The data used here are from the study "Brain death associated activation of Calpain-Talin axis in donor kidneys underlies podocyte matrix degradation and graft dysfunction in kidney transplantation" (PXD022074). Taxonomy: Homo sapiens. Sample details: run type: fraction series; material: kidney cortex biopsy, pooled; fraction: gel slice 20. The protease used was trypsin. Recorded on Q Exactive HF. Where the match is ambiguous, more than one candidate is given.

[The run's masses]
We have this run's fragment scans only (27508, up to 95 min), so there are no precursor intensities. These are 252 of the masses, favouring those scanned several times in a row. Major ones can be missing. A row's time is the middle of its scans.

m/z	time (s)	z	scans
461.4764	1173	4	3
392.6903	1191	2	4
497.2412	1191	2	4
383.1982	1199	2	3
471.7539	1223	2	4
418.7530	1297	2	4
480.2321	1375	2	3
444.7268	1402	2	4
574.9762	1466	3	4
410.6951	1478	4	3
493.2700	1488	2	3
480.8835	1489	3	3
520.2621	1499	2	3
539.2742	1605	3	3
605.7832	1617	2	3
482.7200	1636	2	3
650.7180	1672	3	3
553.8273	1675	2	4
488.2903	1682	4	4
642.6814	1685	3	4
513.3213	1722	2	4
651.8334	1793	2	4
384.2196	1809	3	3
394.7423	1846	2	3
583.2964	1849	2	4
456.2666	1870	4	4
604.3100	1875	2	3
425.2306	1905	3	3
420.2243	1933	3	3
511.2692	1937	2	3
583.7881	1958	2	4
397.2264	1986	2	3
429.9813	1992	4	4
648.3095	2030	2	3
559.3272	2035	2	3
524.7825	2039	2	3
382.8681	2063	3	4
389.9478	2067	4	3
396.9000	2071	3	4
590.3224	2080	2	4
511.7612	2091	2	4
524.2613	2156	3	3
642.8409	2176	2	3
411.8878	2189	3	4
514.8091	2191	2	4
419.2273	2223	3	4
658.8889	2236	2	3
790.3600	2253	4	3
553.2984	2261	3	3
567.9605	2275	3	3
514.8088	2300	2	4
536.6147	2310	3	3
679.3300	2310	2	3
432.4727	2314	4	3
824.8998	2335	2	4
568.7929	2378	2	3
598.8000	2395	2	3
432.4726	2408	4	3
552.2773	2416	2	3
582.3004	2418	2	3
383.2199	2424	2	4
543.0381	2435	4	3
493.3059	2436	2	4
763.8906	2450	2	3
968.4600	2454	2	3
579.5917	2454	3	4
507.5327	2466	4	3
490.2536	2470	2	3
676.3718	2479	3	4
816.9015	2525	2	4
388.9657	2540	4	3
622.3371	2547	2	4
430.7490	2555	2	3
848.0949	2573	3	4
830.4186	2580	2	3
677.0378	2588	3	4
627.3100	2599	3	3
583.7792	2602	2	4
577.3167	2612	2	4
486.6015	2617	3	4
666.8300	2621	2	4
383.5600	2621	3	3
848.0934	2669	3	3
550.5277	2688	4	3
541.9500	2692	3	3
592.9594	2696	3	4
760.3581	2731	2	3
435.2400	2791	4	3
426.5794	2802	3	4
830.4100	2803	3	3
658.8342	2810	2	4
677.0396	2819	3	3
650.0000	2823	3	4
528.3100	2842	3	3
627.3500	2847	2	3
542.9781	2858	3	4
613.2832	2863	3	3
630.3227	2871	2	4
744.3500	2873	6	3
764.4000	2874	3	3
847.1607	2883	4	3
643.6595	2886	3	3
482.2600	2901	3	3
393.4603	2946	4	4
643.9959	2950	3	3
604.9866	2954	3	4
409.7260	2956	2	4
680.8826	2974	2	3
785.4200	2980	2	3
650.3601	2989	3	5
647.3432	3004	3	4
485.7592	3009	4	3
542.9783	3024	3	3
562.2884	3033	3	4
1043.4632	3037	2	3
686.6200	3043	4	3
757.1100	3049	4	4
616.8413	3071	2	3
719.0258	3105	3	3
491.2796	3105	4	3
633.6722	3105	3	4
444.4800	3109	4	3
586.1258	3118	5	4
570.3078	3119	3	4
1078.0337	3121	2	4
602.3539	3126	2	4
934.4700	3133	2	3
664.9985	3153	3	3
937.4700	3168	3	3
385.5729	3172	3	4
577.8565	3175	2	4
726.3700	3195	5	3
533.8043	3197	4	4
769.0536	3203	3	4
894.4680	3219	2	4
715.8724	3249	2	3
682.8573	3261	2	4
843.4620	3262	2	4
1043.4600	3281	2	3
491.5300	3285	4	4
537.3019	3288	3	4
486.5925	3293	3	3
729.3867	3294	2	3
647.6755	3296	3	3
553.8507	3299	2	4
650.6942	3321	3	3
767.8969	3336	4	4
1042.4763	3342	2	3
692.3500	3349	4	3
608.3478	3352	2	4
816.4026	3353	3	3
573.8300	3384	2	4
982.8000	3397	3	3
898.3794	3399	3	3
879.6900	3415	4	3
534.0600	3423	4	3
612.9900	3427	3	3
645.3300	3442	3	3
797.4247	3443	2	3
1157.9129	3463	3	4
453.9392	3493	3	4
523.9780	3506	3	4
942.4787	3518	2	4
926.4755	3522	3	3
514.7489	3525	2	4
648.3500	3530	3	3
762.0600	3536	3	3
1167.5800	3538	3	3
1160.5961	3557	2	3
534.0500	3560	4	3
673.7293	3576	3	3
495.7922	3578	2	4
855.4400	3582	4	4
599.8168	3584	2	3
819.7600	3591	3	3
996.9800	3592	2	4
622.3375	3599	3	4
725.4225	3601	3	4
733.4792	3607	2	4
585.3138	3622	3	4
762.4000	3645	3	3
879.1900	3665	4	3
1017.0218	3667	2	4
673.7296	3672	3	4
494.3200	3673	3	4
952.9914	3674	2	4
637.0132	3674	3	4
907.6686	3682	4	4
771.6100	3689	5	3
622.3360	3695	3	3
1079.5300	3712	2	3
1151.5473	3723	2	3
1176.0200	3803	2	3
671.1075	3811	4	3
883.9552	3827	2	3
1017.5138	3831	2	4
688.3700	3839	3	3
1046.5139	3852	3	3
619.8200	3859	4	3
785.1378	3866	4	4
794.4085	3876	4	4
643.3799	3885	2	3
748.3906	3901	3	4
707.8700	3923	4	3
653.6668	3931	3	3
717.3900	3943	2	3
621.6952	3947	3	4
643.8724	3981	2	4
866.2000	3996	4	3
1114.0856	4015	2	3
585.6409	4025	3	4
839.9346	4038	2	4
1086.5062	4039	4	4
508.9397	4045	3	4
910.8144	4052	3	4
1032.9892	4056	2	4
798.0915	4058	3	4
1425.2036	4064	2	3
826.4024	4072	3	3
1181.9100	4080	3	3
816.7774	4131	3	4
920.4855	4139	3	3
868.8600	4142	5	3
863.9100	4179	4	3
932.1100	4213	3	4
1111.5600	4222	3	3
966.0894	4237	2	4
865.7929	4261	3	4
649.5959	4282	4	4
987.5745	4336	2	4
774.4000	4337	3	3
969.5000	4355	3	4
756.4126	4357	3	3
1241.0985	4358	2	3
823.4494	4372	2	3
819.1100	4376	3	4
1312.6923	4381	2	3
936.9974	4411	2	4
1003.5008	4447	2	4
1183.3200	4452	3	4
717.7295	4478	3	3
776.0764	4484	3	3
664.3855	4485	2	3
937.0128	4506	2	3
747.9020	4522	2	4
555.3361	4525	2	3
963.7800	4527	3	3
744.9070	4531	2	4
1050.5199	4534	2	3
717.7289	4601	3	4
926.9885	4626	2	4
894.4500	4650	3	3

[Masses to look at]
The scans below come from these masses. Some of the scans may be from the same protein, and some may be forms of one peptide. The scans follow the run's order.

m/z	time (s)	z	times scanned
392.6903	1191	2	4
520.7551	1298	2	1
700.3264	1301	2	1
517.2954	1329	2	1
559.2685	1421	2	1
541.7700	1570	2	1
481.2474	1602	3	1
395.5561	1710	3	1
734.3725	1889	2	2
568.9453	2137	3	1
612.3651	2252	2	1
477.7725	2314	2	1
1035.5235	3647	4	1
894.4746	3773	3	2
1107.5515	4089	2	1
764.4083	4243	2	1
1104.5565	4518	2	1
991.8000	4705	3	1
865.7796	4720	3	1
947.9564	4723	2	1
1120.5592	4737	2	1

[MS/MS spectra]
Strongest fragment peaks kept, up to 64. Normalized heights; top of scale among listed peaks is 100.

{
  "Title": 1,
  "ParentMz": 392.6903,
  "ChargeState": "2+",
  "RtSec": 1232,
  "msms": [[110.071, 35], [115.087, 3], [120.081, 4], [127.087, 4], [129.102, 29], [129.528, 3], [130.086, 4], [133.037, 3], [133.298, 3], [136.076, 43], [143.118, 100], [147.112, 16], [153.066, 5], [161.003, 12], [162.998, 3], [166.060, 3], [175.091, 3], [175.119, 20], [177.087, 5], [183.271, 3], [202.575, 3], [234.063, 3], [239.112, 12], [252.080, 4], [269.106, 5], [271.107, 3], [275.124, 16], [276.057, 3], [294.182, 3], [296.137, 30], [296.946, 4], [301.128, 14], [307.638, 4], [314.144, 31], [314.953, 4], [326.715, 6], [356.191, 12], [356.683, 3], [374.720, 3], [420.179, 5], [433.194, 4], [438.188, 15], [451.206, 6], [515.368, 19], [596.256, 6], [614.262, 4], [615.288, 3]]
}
Ranked matches: no reliable match

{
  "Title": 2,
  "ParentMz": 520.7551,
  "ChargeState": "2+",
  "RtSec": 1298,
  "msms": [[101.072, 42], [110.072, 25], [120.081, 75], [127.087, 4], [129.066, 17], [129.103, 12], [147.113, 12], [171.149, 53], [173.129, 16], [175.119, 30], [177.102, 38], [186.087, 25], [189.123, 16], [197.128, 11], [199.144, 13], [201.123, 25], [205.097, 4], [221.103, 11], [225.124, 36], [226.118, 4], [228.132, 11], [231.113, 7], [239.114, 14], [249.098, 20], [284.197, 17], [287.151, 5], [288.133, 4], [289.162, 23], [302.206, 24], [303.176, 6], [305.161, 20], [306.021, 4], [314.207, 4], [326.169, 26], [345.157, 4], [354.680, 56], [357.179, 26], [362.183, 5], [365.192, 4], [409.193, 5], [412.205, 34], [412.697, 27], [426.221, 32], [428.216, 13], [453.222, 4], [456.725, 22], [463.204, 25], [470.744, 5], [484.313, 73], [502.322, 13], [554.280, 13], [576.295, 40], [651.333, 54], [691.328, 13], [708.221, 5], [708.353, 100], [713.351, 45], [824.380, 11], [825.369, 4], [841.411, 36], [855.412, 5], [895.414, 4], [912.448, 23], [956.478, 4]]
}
Ranked matches:
1. GAGFGPQHNR (99%)
Protein: OCIA domain-containing protein 2 (OCIAD2, Q56VL3)
Ions assigned:
ion	m/z
a2	101.072
immonium H	110.072
immonium F	120.081
b2	129.066
y1	175.119
int GF-CO	177.102
b3	186.087
int GF	205.097
int PQ	226.118
y2	289.162
y5++	326.169
y6++	354.680
y3-NH3	409.193
y3	426.221
y7++	428.216
y8++	456.725
y4	554.280
y5	651.333
y6-NH3	691.328
y6	708.353
y8-NH3	895.414
y8	912.448

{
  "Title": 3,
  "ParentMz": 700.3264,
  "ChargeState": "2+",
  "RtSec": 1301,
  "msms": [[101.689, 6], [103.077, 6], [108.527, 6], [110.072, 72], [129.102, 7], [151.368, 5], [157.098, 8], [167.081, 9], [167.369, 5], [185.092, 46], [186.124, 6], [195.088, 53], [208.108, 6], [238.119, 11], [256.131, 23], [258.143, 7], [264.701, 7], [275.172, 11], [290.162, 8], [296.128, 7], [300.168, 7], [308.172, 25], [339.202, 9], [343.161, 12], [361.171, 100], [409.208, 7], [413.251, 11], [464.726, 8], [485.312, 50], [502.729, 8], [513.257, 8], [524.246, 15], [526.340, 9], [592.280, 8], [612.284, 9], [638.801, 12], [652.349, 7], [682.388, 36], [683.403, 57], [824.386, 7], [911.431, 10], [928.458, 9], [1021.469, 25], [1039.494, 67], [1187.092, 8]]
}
Ranked matches:
1. HGLSEKGDSQPSAS (99%)
Protein: OCIA domain-containing protein 2 (OCIAD2, Q56VL3)
Ions assigned:
ion	m/z
immonium H	110.072
int PS-CO	157.098
int PS-H2O	167.081
int PS	185.092
int KG	186.124
b2	195.088
int PSA-H2O	238.119
int PSA	256.131
int EK	258.143
b3-H2O	290.162
b3	308.172
y4-H2O	343.161
y4	361.171
b5	524.246
b12++	612.284
b13-H2O++	638.801
b6	652.349
b8	824.386
b9	911.431
b10-H2O	1021.469
b10	1039.494

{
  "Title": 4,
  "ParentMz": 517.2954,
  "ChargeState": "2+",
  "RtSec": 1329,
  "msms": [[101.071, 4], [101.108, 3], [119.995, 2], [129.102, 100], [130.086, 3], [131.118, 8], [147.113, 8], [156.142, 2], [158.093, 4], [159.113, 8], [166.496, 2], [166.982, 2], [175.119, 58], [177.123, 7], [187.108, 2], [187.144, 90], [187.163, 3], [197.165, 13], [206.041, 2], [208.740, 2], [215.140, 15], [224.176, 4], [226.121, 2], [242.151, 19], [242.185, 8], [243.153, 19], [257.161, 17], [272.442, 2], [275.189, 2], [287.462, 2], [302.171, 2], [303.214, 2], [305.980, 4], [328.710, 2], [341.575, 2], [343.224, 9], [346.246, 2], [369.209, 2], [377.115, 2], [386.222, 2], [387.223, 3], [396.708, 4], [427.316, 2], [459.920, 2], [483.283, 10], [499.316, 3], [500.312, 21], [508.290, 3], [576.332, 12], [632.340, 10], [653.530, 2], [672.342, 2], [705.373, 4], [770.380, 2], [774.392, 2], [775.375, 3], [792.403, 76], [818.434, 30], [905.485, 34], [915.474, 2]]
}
Ranked matches:
1. KLSEC[+57.0215]LKR (99%)
Protein: Apoptosis regulator BAX (BAX, Q07812)
Ions assigned:
ion	m/z
a1	101.108
y1-NH3	158.093
y1	175.119
b2-H2O	224.176
b2	242.185
y2	303.214
int SEC[+57.0215]	377.115
y6++	396.708
p-H2O++	508.290
y4	576.332
y5	705.373
y6-H2O	774.392
y6-NH3	775.375
y6	792.403
y7	905.485

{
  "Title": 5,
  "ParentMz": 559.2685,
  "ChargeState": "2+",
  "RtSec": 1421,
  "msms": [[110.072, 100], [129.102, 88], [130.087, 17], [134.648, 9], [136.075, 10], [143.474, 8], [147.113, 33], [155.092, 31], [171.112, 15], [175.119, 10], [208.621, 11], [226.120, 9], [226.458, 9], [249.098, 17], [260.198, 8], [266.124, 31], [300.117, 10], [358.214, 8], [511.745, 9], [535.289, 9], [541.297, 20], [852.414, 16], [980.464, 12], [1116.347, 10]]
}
Ranked matches:
1. HQSTEGMSIK (99%)
Protein: Solute carrier family 66 member 2 (SLC66A2, Q8N2U9)
Ions assigned:
ion	m/z
immonium H	110.072
y1-H2O	129.102
y1-NH3	130.087
y1	147.113
b2-NH3	249.098
y2	260.198
b2	266.124
y5	535.289
y8	852.414
y9	980.464

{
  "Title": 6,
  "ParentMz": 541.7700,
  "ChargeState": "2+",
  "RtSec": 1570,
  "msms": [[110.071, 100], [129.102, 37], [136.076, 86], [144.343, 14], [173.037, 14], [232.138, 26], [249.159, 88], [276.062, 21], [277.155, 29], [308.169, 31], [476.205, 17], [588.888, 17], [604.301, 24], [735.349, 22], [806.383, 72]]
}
Ranked matches:
1. YLAMKEDGR (99%)
Protein: Fibroblast growth factor 2 (FGF2, P09038)
Ions assigned:
ion	m/z
immonium Y	136.076
y2	232.138
a2	249.159
b2	277.155
y4	476.205
y5	604.301
y6	735.349
y7	806.383

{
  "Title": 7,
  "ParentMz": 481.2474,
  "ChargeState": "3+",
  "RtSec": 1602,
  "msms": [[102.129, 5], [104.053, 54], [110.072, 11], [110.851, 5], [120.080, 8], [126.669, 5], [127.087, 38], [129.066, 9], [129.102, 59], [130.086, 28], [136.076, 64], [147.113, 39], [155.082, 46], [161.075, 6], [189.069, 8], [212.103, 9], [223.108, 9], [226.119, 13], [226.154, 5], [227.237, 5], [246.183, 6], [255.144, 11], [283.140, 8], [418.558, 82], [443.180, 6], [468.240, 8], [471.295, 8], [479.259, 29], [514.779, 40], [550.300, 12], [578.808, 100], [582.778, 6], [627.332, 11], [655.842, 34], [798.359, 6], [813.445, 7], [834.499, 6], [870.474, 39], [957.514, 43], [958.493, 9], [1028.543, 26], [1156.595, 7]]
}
Ranked matches:
1. MGPGAASGGERPNLK (99%)
Protein: Ras-related protein Rab-1B (RAB1B, Q9H0U4) (or a close relative)
Ions assigned:
ion	m/z
immonium M	104.053
int GP-CO	127.087
int GA	129.066
y1-H2O	129.102
y1-NH3	130.086
y1	147.113
int GP	155.082
a2	161.075
b2	189.069
int PN	212.103
int PGA	226.119
int GPGA	283.140
y13+++	418.558
y4	471.295
y9++	479.259
y10++	514.779
y11++	550.300
y12++	578.808
y13++	627.332
y14++	655.842
y7	813.445
y8	870.474
y9	957.514
y10	1028.543
y12	1156.595

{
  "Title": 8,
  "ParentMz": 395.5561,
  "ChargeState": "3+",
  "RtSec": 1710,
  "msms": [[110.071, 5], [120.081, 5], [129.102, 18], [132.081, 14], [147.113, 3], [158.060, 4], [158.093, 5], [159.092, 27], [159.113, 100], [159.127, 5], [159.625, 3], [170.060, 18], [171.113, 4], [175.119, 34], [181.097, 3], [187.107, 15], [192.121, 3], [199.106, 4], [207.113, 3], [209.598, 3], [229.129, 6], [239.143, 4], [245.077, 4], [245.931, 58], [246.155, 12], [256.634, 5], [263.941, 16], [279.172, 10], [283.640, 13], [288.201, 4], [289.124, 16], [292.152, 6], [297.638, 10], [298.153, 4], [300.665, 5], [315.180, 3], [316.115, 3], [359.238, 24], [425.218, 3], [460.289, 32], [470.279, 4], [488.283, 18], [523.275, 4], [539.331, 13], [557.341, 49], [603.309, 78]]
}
Ranked matches:
1. WKQNAPTLAR (99%)
Protein: COMM domain-containing protein 7 (COMMD7, Q86VX2)
Ions assigned:
ion	m/z
b2++	158.093
immonium W	159.092
y1	175.119
y2-NH3	229.129
y2	246.155
y5++	279.172
b2-NH3	298.153
b2	315.180
y3	359.238
y4	460.289
y5-H2O	539.331
y5	557.341

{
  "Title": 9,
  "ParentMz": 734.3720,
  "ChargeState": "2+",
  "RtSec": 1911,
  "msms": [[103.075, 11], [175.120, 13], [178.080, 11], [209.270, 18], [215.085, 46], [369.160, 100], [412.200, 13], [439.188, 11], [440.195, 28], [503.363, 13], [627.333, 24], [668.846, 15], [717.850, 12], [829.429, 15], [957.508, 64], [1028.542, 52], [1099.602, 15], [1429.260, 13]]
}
Ranked matches:
1. [+26.0157]-MGPGAASGGERPNLK (35%)
Protein: Ras-related protein Rab-1B (RAB1B, Q9H0U4) (or a close relative), if the peptide is right
Ions assigned:
ion	m/z
b2	215.085
b4	369.160
a5	412.200
b5	440.195
y13++	627.333
y9	957.508
y10	1028.542

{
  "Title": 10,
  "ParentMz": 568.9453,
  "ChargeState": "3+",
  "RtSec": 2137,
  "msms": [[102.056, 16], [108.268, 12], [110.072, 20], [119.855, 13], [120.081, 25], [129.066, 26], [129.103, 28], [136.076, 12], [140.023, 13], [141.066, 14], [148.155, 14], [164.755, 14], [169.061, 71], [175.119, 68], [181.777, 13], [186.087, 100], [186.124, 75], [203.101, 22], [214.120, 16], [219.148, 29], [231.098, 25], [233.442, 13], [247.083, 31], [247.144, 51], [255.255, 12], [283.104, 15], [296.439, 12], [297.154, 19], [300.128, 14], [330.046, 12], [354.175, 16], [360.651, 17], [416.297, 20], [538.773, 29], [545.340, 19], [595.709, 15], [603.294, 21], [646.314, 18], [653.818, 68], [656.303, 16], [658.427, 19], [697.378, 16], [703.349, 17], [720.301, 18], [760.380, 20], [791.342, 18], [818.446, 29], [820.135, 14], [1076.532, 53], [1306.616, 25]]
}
Ranked matches:
1. GQNVTEEEC[+57.0215]LEKIR (99%)
Protein: Glycolipid transfer protein (GLTP, Q9NZD2)
Ions assigned:
ion	m/z
immonium E	102.056
b2-NH3	169.061
y1	175.119
b2	186.087
int NV-CO	186.124
int TE-CO	203.101
int NV	214.120
int TE	231.098
b3-NH3	283.104
b3	300.128
y3	416.297
y8++	538.773
y4	545.340
y9++	603.294
y10++	653.818
y5	658.427
y11++	703.349
y12++	760.380
y6	818.446
y8	1076.532
y10	1306.616

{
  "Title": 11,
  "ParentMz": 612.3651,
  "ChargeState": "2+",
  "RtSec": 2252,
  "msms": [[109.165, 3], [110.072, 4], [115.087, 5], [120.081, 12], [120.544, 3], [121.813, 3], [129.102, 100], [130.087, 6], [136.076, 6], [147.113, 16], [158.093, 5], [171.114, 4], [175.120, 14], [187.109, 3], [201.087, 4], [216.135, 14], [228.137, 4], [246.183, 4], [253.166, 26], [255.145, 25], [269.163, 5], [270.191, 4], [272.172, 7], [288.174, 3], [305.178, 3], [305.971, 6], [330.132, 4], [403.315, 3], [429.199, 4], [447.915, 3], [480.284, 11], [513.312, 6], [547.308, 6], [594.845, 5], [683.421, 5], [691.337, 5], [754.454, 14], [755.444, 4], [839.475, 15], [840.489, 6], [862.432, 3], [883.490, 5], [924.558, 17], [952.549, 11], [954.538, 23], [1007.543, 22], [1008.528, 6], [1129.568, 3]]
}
Ranked matches:
1. LRAEAGLGALPR (99%)
Protein: Peroxisomal membrane protein 2 (PXMP2, Q9NR77)
Ions assigned:
ion	m/z
y1-NH3	158.093
y1	175.120
b2-NH3	253.166
y2-NH3	255.145
b2	270.191
y2	272.172
y5	513.312
y11-NH3++	547.308
y7	683.421
y8	754.454
b9	839.475
y9	883.490
a10	924.558
b10	952.549
y10	954.538

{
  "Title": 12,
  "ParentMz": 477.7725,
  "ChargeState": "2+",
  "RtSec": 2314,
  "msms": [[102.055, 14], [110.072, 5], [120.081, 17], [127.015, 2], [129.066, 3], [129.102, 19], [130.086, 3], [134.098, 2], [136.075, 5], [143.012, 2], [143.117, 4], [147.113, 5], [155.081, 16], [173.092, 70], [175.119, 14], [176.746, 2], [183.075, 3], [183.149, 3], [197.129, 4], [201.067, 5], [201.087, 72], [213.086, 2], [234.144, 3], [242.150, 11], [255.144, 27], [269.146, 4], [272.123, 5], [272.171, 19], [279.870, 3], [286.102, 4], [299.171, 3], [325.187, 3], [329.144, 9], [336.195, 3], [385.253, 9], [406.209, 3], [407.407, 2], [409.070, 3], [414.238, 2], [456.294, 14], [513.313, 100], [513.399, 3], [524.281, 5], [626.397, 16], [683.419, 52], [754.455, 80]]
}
Relative to scan 11, the neutral mass is about 269.19 Da lighter. The peaks in common include scan 11's y1, y2, y5, y7 and y8.
Ranked matches:
1. AEAGLGALPR (99%)
Protein: Peroxisomal membrane protein 2 (PXMP2, Q9NR77)
Ions assigned:
ion	m/z
immonium E	102.055
int AG	129.066
a2	173.092
y1	175.119
b2-H2O	183.075
b2	201.087
int AGL	242.150
y2-NH3	255.144
b3	272.123
y2	272.171
int AGLG	299.171
b4	329.144
y3	385.253
y4	456.294
y5	513.313
y6	626.397
y7	683.419
y8	754.455

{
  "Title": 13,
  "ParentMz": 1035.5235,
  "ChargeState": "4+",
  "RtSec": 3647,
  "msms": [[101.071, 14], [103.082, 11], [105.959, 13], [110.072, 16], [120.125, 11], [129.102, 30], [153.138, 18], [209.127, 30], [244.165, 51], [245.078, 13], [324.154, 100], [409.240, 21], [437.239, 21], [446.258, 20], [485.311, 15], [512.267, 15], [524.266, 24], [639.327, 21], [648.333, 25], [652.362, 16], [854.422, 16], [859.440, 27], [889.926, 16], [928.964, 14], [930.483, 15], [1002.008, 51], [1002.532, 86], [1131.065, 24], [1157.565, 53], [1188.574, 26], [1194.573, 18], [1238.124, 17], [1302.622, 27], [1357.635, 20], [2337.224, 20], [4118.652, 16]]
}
Ranked matches: none found

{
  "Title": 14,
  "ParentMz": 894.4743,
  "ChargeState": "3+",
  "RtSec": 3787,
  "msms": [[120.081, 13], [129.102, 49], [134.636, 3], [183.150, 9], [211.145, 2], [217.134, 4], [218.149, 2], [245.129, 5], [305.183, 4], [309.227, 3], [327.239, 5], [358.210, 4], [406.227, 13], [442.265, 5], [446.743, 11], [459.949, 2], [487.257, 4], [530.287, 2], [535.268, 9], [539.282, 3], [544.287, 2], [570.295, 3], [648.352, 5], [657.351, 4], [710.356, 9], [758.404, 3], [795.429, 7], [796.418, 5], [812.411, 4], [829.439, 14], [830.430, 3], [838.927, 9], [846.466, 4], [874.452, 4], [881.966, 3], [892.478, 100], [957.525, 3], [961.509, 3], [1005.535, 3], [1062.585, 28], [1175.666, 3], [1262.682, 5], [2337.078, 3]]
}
Ranked matches:
1. KVVDNTTAKEFADSLGIPFLETSAK (99%)
Protein: Ras-related protein Rab-1B (RAB1B, Q9H0U4) (or a close relative)
Ions assigned:
ion	m/z
immonium F	120.081
y1-H2O	129.102
b2-NH3	211.145
int PF-CO	217.134
y2	218.149
int PF	245.129
y3	305.183
b3-H2O	309.227
b3	327.239
int IPF	358.210
y4	406.227
b4	442.265
y8++	446.743
int PFLE	487.257
y5	535.268
b5-NH3	539.282
y6	648.352
b6	657.351
b13++	710.356
b7	758.404
y7	795.429
b8-NH3	812.411
b8	829.439
b16-NH3++	830.430
b16++	838.927
y8-H2O	874.452
y8	892.478
b9	957.525
y10	1062.585
y11	1175.666
y12	1262.682

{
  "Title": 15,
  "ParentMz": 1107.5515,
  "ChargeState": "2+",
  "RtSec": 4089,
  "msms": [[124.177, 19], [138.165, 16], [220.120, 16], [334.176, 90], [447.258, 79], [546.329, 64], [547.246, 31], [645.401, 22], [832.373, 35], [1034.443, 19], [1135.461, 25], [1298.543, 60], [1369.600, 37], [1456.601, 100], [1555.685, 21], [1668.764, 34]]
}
Ranked matches:
1. VYAIVLVSAYTSDLGDENER (99%)
Protein: Serine hydrolase RBBP9 (RBBP9, O75884)
Ions assigned:
ion	m/z
b3	334.176
b4	447.258
b5	546.329
y4	547.246
y7	832.373
y9	1034.443
y11	1298.543
y12	1369.600
y13	1456.601
y14	1555.685
y15	1668.764

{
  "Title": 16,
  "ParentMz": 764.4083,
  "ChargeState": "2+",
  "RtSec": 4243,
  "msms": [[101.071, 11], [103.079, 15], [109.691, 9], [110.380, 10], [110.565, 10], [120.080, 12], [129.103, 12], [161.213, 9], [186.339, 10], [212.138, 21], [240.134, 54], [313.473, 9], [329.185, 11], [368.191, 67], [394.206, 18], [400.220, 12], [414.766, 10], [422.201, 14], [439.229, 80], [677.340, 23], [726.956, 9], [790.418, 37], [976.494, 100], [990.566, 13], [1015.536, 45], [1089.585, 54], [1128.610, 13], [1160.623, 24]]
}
Ranked matches:
1. [+26.0157]-VNQAIWLLC[+57.0215]TGAR (80%)
Protein: Small ribosomal subunit protein uS7 (RPS5, P46782), if the peptide is right
Ions assigned:
ion	m/z
immonium Q	101.071
a2	212.138
b2	240.134
b3	368.191
b4-NH3	422.201
b4	439.229
y6	677.340
y7	790.418
y8	976.494
y9	1089.585
y10	1160.623

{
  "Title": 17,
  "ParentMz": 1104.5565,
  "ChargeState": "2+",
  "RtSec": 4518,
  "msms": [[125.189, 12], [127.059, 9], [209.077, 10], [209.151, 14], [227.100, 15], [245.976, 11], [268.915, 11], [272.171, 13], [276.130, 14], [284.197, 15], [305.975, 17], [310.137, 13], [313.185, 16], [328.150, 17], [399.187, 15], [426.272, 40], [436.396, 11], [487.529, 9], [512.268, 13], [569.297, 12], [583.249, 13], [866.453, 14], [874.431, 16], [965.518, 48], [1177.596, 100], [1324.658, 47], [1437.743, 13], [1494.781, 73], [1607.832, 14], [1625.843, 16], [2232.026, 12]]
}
Ranked matches:
1. AMPETAIGLFPDVGGGYFLPR (90%)
Protein: 3-hydroxyisobutyryl-CoA hydrolase, mitochondrial (HIBCH, Q6NVY1)
Ions assigned:
ion	m/z
int PE	227.100
y2	272.171
int IGL	284.197
int PET-H2O	310.137
int PET	328.150
int PETA	399.187
int PETAI	512.268
b6-H2O	583.249
y8	866.453
y9	965.518
y11	1177.596
y12	1324.658
y13	1437.743
y14	1494.781
y15	1607.832

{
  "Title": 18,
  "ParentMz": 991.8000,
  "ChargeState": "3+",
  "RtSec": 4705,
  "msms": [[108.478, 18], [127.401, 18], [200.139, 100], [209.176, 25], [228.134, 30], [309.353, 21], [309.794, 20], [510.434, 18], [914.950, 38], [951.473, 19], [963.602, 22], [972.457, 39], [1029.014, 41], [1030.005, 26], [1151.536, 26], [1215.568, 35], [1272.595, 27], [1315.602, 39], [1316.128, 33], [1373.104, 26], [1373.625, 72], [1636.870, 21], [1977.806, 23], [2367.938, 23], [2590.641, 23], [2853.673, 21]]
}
Ranked matches: none found

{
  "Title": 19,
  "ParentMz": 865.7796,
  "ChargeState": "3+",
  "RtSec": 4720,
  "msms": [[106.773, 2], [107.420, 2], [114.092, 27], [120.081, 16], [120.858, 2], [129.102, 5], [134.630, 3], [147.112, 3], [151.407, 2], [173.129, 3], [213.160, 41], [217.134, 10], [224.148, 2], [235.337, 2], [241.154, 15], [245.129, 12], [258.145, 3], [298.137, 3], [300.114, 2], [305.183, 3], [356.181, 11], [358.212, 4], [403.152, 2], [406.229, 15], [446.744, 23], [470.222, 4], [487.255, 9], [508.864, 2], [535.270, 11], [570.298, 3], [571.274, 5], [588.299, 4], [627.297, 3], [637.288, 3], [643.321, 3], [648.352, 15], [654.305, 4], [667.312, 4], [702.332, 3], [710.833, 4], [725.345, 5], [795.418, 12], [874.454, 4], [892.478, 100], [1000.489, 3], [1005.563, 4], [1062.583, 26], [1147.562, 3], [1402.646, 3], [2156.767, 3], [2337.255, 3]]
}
Against scan 14, this peptide measures about 86.08 Da lighter. The peaks in common include that scan's y3, y4, y5, y6, y7, y8, y8++ and y10. Moved by the same mass, divided by the ion's charge: scan 14's b3 to 241.154 (b2 here), b4 to 356.181 (b3 here), b6 to 571.274 (b5 here), b13++ to 667.312 (b12++ here).
Ranked matches:
1. [+42.0106]-VVDNTTAKEFADSLGIPFLETSAK (85%)
Protein: Ras-related protein Rab-1B (RAB1B, Q9H0U4) (or a close relative)
Ions assigned:
ion	m/z
a1	114.092
immonium F	120.081
y1-H2O	129.102
y1	147.112
a2	213.160
int PF-CO	217.134
b2	241.154
int PF	245.129
int KE	258.145
y3	305.183
b3	356.181
int IPF	358.212
y4	406.229
y8++	446.744
b4	470.222
int PFLE	487.255
y5	535.270
b5	571.274
int PFLET	588.299
y6	648.352
b6-H2O	654.305
b12++	667.312
b13++	710.833
b7-H2O	725.345
y7	795.418
y8-H2O	874.454
y8	892.478
b9	1000.489
y9	1005.563
y10	1062.583
b10	1147.562
b13-H2O	1402.646

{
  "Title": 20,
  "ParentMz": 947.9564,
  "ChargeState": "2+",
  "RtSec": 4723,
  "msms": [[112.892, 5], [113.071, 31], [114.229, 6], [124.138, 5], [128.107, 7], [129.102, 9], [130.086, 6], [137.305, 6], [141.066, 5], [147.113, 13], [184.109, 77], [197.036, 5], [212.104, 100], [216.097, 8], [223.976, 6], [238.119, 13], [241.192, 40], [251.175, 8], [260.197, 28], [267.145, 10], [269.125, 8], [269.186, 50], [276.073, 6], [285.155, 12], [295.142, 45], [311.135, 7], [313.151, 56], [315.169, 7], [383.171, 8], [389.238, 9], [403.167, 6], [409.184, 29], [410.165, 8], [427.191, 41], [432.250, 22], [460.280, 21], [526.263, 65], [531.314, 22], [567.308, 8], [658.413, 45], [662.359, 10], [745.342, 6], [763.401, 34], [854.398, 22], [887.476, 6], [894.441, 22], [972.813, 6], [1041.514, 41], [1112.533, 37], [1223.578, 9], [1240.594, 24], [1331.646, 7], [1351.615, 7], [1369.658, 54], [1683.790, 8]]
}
Ranked matches:
1. [+26.0157]-NATNVEQAFMTMAAEIK (90%)
Protein: Ras-related protein Rab-1B (RAB1B, Q9H0U4) (or a close relative)
Ions assigned:
ion	m/z
a1	113.071
y1-H2O	129.102
y1-NH3	130.086
b1	141.066
y1	147.113
a2	184.109
b2	212.104
int TN	216.097
y2	260.197
a3	285.155
b3-H2O	295.142
b3	313.151
int TNV	315.169
y3	389.238
int MAAE	403.167
b4-H2O	409.184
b4-NH3	410.165
b4	427.191
y4	460.280
b5	526.263
y5	531.314
y6	662.359
y7	763.401
b8	854.398
y8	894.441
y9	1041.514
y10	1112.533
y11-NH3	1223.578
y11	1240.594
y12-H2O	1351.615
y12	1369.658
y15	1683.790

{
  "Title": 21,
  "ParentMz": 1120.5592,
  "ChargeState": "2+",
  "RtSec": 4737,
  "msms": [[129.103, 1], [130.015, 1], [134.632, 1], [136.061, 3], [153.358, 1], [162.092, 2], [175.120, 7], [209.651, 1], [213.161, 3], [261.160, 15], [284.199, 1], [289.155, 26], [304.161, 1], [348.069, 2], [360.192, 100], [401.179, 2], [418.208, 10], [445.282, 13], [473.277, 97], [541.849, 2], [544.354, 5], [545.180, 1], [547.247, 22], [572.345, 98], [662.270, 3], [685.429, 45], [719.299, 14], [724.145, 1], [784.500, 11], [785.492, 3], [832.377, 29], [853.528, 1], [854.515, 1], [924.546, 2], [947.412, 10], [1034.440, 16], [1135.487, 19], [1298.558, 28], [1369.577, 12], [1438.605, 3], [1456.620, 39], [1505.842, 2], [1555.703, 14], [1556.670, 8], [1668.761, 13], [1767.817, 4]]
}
Against scan 15, this peptide measures about 26.02 Da heavier. Shared peaks include that scan's y4, y7, y9, y11, y12, y13, y14 and y15. Shifted by that mass: that scan's b3 to 360.192, b4 to 473.277, b5 to 572.345.
Ranked matches:
1. [+26.0157]-VYAIVLVSAYTSDLGDENER (90%)
Protein: Serine hydrolase RBBP9 (RBBP9, O75884)
Ions assigned:
ion	m/z
y1	175.120
int IV	213.161
a2	261.160
int AIV	284.199
b2	289.155
y2	304.161
b3	360.192
y3-NH3	401.179
y3	418.208
a4	445.282
b4	473.277
a5	544.354
y4	547.247
b5	572.345
y5	662.270
b6	685.429
y6	719.299
b7	784.500
y7	832.377
b8-H2O	853.528
b9-H2O	924.546
y8	947.412
y9	1034.440
y10	1135.487
y11	1298.558
y12	1369.577
y13-H2O	1438.605
y13	1456.620
y14	1555.703
y15	1668.761
y16	1767.817

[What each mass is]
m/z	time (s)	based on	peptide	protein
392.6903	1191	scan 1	not assigned	-
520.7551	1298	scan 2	GAGFGPQHNR	OCIAD2
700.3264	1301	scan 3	HGLSEKGDSQPSAS	OCIAD2
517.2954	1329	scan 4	KLSEC[+57.0215]LKR	BAX
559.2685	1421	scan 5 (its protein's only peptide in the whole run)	HQSTEGMSIK	SLC66A2 (rests on one peptide)
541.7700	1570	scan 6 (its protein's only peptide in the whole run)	YLAMKEDGR	FGF2 (rests on one peptide)
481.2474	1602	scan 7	MGPGAASGGERPNLK	RAB1B (or a close relative)
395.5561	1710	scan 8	WKQNAPTLAR	COMMD7
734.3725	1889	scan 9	[+26.0157]-MGPGAASGGERPNLK (only a guess)	RAB1B (or a close relative), if the peptide is right
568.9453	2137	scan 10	GQNVTEEEC[+57.0215]LEKIR	GLTP
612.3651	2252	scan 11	LRAEAGLGALPR	PXMP2
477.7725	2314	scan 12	AEAGLGALPR	PXMP2
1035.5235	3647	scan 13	not assigned	-
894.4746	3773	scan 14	KVVDNTTAKEFADSLGIPFLETSAK	RAB1B (or a close relative)
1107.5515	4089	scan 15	VYAIVLVSAYTSDLGDENER	RBBP9
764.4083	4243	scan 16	[+26.0157]-VNQAIWLLC[+57.0215]TGAR (uncertain)	RPS5, if the peptide is right
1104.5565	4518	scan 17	AMPETAIGLFPDVGGGYFLPR	HIBCH
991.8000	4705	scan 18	not assigned	-
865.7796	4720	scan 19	[+42.0106]-VVDNTTAKEFADSLGIPFLETSAK	RAB1B (or a close relative)
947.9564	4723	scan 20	[+26.0157]-NATNVEQAFMTMAAEIK	RAB1B (or a close relative)
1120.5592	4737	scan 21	[+26.0157]-VYAIVLVSAYTSDLGDENER	RBBP9

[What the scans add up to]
- Scans 2 and 3: 2 peptides of OCIA domain-containing protein 2 (OCIAD2, Q56VL3). These scans cover residues 119-128 and 141-154 of its 154 residues.
- Scans 7, 14, 19 and 20: 4 peptides of Ras-related protein Rab-1B (RAB1B, Q9H0U4). These scans cover residues 129-170 and 173-187 of its 201 residues. Each could also come from a close relative. Scan 9 may belong here too.
- Scans 11 and 12: 2 peptides of Peroxisomal membrane protein 2 (PXMP2, Q9NR77). These scans cover residues 8-19 of its 195 residues.